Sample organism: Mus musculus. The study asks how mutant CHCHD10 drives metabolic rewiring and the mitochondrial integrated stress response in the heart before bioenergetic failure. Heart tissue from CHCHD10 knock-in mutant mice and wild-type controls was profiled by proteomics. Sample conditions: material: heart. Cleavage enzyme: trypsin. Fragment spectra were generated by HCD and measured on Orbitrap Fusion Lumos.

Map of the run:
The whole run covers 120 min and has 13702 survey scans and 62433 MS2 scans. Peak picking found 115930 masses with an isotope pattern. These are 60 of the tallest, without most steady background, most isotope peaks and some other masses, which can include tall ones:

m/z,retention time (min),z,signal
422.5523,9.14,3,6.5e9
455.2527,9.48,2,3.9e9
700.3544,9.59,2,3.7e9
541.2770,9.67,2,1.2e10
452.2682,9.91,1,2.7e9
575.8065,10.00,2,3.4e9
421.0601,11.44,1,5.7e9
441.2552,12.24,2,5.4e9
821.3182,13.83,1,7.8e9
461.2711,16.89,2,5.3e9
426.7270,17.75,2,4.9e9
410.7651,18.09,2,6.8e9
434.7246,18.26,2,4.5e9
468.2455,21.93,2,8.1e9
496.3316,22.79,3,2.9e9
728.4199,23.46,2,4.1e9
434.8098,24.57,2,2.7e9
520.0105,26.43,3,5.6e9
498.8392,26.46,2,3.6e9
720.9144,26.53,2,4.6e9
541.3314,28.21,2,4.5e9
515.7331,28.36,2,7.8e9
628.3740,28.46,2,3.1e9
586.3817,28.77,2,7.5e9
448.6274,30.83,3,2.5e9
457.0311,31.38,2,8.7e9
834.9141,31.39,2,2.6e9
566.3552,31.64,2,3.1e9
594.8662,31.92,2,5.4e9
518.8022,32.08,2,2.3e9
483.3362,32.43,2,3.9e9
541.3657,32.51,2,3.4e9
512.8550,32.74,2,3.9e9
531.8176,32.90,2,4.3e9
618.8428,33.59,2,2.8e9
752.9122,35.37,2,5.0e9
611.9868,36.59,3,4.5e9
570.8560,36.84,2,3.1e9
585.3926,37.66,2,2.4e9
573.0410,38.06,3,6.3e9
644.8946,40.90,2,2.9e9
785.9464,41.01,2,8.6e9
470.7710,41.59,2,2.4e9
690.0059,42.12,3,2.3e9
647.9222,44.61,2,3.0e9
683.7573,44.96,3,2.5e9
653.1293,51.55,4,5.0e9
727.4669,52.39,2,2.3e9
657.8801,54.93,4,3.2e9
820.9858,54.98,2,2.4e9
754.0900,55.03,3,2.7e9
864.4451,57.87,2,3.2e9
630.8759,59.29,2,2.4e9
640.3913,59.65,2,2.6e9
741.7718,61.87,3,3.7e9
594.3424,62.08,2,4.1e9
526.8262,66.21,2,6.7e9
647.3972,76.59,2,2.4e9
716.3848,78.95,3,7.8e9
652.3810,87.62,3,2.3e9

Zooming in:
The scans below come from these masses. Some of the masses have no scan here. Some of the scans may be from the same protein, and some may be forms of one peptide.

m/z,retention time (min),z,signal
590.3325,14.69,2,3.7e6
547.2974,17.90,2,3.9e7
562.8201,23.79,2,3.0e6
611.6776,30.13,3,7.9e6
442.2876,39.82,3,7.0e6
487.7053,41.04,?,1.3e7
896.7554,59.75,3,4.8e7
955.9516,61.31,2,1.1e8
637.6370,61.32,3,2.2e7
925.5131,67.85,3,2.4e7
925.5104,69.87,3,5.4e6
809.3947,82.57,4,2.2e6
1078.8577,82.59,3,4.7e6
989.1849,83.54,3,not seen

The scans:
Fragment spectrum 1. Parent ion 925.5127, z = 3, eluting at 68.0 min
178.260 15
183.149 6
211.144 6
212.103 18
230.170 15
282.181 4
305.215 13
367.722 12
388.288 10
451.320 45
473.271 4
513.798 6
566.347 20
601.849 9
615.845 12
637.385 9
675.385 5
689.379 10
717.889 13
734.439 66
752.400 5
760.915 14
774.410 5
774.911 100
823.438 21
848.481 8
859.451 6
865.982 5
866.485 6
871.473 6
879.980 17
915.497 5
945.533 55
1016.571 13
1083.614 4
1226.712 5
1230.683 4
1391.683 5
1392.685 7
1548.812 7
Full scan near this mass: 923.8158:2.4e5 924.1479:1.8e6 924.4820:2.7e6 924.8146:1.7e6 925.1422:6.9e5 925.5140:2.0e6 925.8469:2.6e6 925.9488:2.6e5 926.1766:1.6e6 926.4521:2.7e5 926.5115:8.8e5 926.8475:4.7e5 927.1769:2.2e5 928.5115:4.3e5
Ranked matches:
- (+304.21)-C(+57.02)K(+304.21)EGFFGNPLAPNPADK(+304.21)	secure, 99%
Source protein: Laminin subunit gamma-1 (Lamc1, P02468)
Ions assigned:
183.149	PL-CO internal
211.144	PL internal
212.103	NP internal
282.181	PLA internal
305.215	intact tag
367.722	y4++
451.320	y1
473.271	y6++
513.798	b3++
566.347	y2
615.845	b5++
637.385	y3
689.379	b6++
717.889	b7++
734.439	y4
774.911	b8++
823.438	b9++
848.481	y5
871.473	b10-NH3++
879.980	b10++
915.497	b11++
945.533	y6
1016.571	y7
1083.614	b4
1226.712	y9
1230.683	b5
1548.812	b8

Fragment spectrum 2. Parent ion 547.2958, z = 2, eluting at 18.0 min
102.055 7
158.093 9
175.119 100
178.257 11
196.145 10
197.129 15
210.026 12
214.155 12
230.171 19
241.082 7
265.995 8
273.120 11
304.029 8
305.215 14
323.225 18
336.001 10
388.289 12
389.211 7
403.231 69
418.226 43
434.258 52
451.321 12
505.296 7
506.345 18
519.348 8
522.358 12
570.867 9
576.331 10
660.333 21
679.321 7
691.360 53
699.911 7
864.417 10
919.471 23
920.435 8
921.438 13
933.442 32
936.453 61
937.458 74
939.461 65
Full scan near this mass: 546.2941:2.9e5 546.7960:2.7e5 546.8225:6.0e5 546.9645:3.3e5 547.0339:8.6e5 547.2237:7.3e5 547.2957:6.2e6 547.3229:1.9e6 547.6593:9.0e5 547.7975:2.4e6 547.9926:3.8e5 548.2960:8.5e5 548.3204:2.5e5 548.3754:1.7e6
Ranked matches:
- (+304.21)-EAADLDR	secure, 98%
Source protein: Laminin subunit gamma-1 (Lamc1, P02468)
Ions assigned:
102.055	E immonium
158.093	y1-NH3
175.119	y1
273.120	y2-NH3
305.215	intact tag
403.231	y3
434.258	b1
505.296	b2
576.331	b3
660.333	y6
691.360	b4
919.471	b6

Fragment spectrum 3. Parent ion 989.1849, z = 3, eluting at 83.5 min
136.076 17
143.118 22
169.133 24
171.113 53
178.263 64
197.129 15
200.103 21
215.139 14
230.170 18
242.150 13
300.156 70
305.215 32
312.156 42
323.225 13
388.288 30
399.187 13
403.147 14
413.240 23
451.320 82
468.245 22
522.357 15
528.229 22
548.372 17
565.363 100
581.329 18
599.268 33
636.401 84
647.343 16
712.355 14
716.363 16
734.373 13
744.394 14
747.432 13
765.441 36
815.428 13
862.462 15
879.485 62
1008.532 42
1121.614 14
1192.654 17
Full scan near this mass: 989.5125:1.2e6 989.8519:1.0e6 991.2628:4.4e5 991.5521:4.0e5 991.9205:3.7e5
Ranked matches:
- AVEIYASVAQLTPVDSEALENEANK(+304.21)	secure, 99%
Source protein: Laminin subunit gamma-1 (Lamc1, P02468)
Ions assigned:
136.076	Y immonium
143.118	a2
169.133	PV-CO internal
171.113	b2
197.129	PV internal
200.103	AQ internal
215.139	LT internal
242.150	QL internal
300.156	b3
305.215	intact tag
312.156	PVD internal
399.187	PVDS internal
403.147	DSEA internal
413.240	b4
451.320	y1
528.229	PVDSE internal
565.363	y2
599.268	PVDSEA internal
636.401	y3
647.343	b6
716.363	b7-H2O
734.373	b7
747.432	y4-H2O
765.441	y4
815.428	b8-H2O
862.462	y5-NH3
879.485	y5
1008.532	y6
1121.614	y7
1192.654	y8

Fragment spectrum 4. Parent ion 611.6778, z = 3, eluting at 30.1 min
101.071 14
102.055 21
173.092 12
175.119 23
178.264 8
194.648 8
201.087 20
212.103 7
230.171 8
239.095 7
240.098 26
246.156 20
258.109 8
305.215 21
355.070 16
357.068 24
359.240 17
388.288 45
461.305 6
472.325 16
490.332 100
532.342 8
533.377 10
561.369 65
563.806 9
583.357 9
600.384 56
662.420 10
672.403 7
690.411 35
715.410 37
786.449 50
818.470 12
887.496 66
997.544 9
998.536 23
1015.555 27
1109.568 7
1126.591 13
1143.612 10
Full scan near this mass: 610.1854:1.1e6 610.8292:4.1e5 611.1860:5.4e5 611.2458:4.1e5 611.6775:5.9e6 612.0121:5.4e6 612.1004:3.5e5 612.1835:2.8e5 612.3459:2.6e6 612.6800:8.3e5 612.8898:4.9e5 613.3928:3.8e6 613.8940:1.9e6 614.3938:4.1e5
Ranked matches:
- GK(+304.21)AEQQTADQLLAR	secure, 99%
Source protein: Laminin subunit gamma-1 (Lamc1, P02468)
Ions assigned:
101.071	Q immonium
102.055	E immonium
173.092	TA internal
175.119	y1
201.087	AE internal
240.098	EQ-H2O internal
246.156	y2
258.109	EQ internal
305.215	intact tag
359.240	y3
472.325	y4
490.332	b2
533.377	a3
561.369	b3
583.357	y5-NH3
600.384	y5
662.420	a4
672.403	b4-H2O
690.411	b4
715.410	y6
786.449	y7
818.470	b5
887.496	y8
997.544	y9-H2O
998.536	y9-NH3
1015.555	y9
1126.591	y10-NH3
1143.612	y10

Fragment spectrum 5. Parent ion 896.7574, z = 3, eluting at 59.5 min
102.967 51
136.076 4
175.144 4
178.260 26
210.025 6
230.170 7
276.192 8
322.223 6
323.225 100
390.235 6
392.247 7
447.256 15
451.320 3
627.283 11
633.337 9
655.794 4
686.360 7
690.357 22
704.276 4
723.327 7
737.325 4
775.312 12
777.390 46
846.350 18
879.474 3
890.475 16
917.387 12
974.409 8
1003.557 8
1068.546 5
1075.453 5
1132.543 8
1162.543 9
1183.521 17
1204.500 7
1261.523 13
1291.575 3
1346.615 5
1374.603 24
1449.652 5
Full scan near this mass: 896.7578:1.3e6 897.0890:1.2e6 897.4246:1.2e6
Ranked matches:
- (+304.21)-RC(+57.02)ELC(+57.02)DDGYFGDPLGSNGPVR	probable, 90%
Source protein: Laminin subunit gamma-1 (Lamc1, P02468)
Ions assigned:
136.076	Y immonium
627.283	b7++
655.794	b8++
686.360	y7
737.325	b9++
879.474	y9-NH3
1068.546	y11

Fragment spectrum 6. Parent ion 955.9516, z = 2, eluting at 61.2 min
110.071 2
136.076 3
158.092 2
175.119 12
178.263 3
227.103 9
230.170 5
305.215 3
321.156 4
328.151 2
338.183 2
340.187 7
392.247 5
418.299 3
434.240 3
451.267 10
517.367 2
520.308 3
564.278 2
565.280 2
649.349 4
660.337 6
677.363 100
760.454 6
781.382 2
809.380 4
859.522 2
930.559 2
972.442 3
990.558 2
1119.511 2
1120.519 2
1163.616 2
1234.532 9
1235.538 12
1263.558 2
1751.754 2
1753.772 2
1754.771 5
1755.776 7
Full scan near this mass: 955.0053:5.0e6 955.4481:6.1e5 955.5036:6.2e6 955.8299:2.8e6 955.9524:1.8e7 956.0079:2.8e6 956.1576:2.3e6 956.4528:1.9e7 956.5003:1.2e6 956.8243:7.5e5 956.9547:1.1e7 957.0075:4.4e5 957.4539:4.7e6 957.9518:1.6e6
Ranked matches:
- (+304.21)-SQEC(+57.02)YFDPELYR	secure, 99%
Source protein: Laminin subunit gamma-1 (Lamc1, P02468)
Ions assigned:
136.076	Y immonium
158.092	y1-NH3
175.119	y1
227.103	PE internal
305.215	intact tag
321.156	y2-NH3
338.183	y2
340.187	PEL internal
392.247	b1
434.240	y3-NH3
451.267	y3
520.308	b2
649.349	b3
660.337	y5-NH3
677.363	y5
781.382	a4
809.380	b4
972.442	b5
1119.511	b6
1120.519	b6 M+1
1234.532	b7
1235.538	b7 M+1

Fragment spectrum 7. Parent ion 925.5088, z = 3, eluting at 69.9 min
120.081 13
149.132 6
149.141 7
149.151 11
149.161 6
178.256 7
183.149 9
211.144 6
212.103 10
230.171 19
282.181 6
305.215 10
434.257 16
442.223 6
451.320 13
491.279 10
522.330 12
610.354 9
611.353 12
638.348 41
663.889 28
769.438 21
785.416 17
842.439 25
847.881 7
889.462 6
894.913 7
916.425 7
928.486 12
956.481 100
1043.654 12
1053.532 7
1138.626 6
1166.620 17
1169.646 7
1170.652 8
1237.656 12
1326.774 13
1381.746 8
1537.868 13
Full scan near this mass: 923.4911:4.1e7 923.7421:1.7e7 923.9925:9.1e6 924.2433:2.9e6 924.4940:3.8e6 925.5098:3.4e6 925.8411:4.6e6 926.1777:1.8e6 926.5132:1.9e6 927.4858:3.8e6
Ranked matches:
- (+304.21)-EGFFGNPLAPNPADK(+304.21)C(+57.02)K(+304.21)	secure, 99%
Source protein: Laminin subunit gamma-1 (Lamc1, P02468)
Ions assigned:
120.081	F immonium
183.149	PL-CO internal
211.144	PL internal
212.103	NP internal
282.181	PLA internal
305.215	intact tag
434.257	b1
451.320	y1
491.279	b2
522.330	y3++
610.354	a3
611.353	y2
638.348	b3
663.889	y6++
769.438	y8++
785.416	b4
842.439	b5
928.486	a6
956.481	b6
1043.654	y3
1053.532	b7
1138.626	a8
1166.620	b8
1237.656	b9
1326.774	y6
1537.868	y8

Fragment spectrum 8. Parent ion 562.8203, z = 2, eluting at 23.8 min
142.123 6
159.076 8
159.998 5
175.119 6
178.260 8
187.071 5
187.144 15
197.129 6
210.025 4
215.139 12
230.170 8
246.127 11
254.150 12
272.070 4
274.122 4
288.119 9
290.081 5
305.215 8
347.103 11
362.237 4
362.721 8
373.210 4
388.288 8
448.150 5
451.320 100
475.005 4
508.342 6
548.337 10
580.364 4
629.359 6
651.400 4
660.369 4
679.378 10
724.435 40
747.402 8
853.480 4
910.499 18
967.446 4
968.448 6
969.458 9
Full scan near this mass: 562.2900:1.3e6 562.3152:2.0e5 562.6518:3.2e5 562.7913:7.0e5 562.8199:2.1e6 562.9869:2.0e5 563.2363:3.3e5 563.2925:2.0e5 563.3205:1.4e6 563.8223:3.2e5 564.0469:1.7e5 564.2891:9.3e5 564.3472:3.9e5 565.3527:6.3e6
Ranked matches:
- LTGEC(+57.02)LK(+304.21)	probable, 95%
Source protein: Laminin subunit gamma-1 (Lamc1, P02468)
Ions assigned:
159.076	TG internal
187.071	GE internal
187.144	a2
197.129	b2-H2O
215.139	b2
246.127	C(+57.02)L-CO internal
254.150	b3-H2O
272.070	EC(+57.02)-H2O internal
274.122	C(+57.02)L internal
288.119	TGE internal
290.081	EC(+57.02) internal
305.215	intact tag
347.103	GEC(+57.02) internal
448.150	TGEC(+57.02) internal
451.320	y1
724.435	y3
853.480	y4
910.499	y5

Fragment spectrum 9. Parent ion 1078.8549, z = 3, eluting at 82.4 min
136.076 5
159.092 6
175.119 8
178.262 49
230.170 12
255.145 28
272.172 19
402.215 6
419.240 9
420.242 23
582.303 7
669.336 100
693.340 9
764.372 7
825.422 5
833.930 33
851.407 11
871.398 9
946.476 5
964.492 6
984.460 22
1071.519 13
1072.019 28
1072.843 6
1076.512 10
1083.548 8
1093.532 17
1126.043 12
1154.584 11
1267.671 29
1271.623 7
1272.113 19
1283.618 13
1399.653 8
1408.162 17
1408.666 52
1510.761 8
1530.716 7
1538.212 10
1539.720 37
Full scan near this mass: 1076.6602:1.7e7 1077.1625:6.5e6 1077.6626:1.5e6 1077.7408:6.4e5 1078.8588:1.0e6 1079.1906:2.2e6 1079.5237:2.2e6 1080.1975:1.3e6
Ranked matches:
- (+304.21)-DGSEASLEWSSDRQDIAVISDSYFPR	secure, 99%
Source protein: Laminin subunit gamma-1 (Lamc1, P02468)
Ions assigned:
136.076	Y immonium
159.092	W immonium
175.119	y1
255.145	y2-NH3
272.172	y2
402.215	y3-NH3
419.240	y3
420.242	b1
582.303	y4
669.336	y5
693.340	b4
764.372	b5
825.422	y14-NH3++
833.930	y14++
851.407	b6
871.398	y7
946.476	b7-H2O
964.492	b7
1071.519	y18++
1072.019	y18++ M+1
1072.843	prec-H2O+++
1076.512	b17++
1083.548	y9
1093.532	b8
1126.043	b18++
1154.584	y10
1267.671	y11
1271.623	y22++
1283.618	b21++
1399.653	b23-H2O++
1408.162	y25++
1408.666	b23++
1510.761	y13
1530.716	b25++

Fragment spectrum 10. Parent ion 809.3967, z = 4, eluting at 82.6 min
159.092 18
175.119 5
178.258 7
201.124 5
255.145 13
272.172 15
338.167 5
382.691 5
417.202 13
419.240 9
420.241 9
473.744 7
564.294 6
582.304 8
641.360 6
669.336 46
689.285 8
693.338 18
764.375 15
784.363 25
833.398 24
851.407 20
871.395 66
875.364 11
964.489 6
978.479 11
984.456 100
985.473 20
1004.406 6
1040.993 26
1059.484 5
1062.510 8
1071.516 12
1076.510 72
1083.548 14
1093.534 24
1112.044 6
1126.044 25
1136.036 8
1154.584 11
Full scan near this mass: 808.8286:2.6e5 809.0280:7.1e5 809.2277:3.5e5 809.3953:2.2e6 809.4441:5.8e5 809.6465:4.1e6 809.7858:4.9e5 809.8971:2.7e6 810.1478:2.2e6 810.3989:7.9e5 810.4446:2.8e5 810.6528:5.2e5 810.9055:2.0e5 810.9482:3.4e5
Same neutral mass as scan 9, at another charge and at about the same time. Shared peaks include scan 9's y2, y3, y4, y5, y7, y9, y10 and y18++.
Ranked matches:
- (+304.21)-DGSEASLEWSSDRQDIAVISDSYFPR	secure, 99%
Source protein: Laminin subunit gamma-1 (Lamc1, P02468)
Ions assigned:
159.092	W immonium
175.119	y1
201.124	SL internal
255.145	y2-NH3
272.172	y2
419.240	y3
420.241	b1
564.294	b3
582.304	y4
669.336	y5
693.338	b4
764.375	b5
784.363	y6
833.398	b6-H2O
851.407	b6
871.395	y7
964.489	b7
978.479	y17++
984.456	b15++
1040.993	b16++
1062.510	y18-H2O++
1071.516	y18++
1076.510	b17++
1083.548	y9
1093.534	b8
1126.044	b18++
1136.036	y19++
1154.584	y10

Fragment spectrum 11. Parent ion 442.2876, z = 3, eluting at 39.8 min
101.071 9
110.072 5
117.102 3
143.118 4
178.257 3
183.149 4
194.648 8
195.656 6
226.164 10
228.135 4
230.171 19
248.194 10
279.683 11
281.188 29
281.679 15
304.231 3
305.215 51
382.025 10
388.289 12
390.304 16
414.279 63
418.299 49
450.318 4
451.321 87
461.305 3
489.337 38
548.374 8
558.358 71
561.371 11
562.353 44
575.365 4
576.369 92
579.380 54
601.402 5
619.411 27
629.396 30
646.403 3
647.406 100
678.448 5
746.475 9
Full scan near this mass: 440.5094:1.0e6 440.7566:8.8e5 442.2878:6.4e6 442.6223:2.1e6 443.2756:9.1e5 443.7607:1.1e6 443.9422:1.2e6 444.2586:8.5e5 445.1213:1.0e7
Ranked matches:
- (+304.21)-IASAVQK(+304.21)	secure, 98%
Source protein: Laminin subunit gamma-1 (Lamc1, P02468)
Ions assigned:
101.071	Q immonium
226.164	y1++
228.135	VQ internal
281.679	y2-NH3++
305.215	intact tag
390.304	a1
418.299	b1
451.321	y1
489.337	b2
548.374	a3
558.358	b3-H2O
561.371	y2-H2O
562.353	y2-NH3
576.369	b3
579.380	y2
619.411	a4
629.396	b4-H2O
647.406	b4
678.448	y3
746.475	b5

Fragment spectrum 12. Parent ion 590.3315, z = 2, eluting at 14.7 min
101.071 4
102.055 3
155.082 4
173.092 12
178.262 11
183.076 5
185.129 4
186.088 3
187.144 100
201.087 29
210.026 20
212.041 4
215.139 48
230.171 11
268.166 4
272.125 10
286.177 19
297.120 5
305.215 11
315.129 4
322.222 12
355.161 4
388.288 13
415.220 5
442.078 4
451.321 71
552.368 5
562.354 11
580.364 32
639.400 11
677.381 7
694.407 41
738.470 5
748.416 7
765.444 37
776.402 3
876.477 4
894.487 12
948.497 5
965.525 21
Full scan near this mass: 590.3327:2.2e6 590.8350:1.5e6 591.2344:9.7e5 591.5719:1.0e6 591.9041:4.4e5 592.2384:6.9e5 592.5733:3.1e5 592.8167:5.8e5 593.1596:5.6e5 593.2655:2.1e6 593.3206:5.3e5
Ranked matches:
- TIAEANEK(+304.21)	secure, 99%
Source protein: Laminin subunit gamma-1 (Lamc1, P02468)
Ions assigned:
102.055	E immonium
173.092	AE-CO internal
183.076	AE-H2O internal
185.129	IA internal
186.088	AN internal
187.144	a2
201.087	AE internal
215.139	b2
268.166	b3-H2O
272.125	AEA internal
286.177	b3
297.120	EAN-H2O internal
305.215	intact tag
315.129	EAN internal
415.220	b4
451.321	y1
562.354	y2-H2O
580.364	y2
677.381	y3-NH3
694.407	y3
748.416	y4-NH3
765.444	y4
876.477	y5-H2O
894.487	y5
948.497	y6-NH3
965.525	y6

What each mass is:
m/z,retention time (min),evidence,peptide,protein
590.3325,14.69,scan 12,TIAEANEK(+304.21),Lamc1
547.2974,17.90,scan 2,(+304.21)-EAADLDR,Lamc1
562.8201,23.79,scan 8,LTGEC(+57.02)LK(+304.21),Lamc1
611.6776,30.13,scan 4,GK(+304.21)AEQQTADQLLAR,Lamc1
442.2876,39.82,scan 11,(+304.21)-IASAVQK(+304.21),Lamc1
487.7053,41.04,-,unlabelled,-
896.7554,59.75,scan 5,(+304.21)-RC(+57.02)ELC(+57.02)DDGYFGDPLGSNGPVR,Lamc1
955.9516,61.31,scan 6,(+304.21)-SQEC(+57.02)YFDPELYR,Lamc1
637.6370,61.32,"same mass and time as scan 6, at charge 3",(+304.21)-SQEC(+57.02)YFDPELYR,Lamc1
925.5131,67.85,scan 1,(+304.21)-C(+57.02)K(+304.21)EGFFGNPLAPNPADK(+304.21),Lamc1
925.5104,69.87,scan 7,(+304.21)-EGFFGNPLAPNPADK(+304.21)C(+57.02)K(+304.21),Lamc1
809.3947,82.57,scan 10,(+304.21)-DGSEASLEWSSDRQDIAVISDSYFPR,Lamc1
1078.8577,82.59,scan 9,(+304.21)-DGSEASLEWSSDRQDIAVISDSYFPR,Lamc1
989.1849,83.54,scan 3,AVEIYASVAQLTPVDSEALENEANK(+304.21),Lamc1

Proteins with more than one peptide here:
- Scans 1, 2, 3, 4, 5, 6, 7, 8, 9, 10, 11 and 12: 11 peptides of Laminin subunit gamma-1 (Lamc1, P02468). These scans cover residues 346-357, 530-555, 801-821, 843-849, 862-880, 1262-1286, 1290-1296, 1326-1339, 1395-1402 and 1430-1436 of its 1607 residues.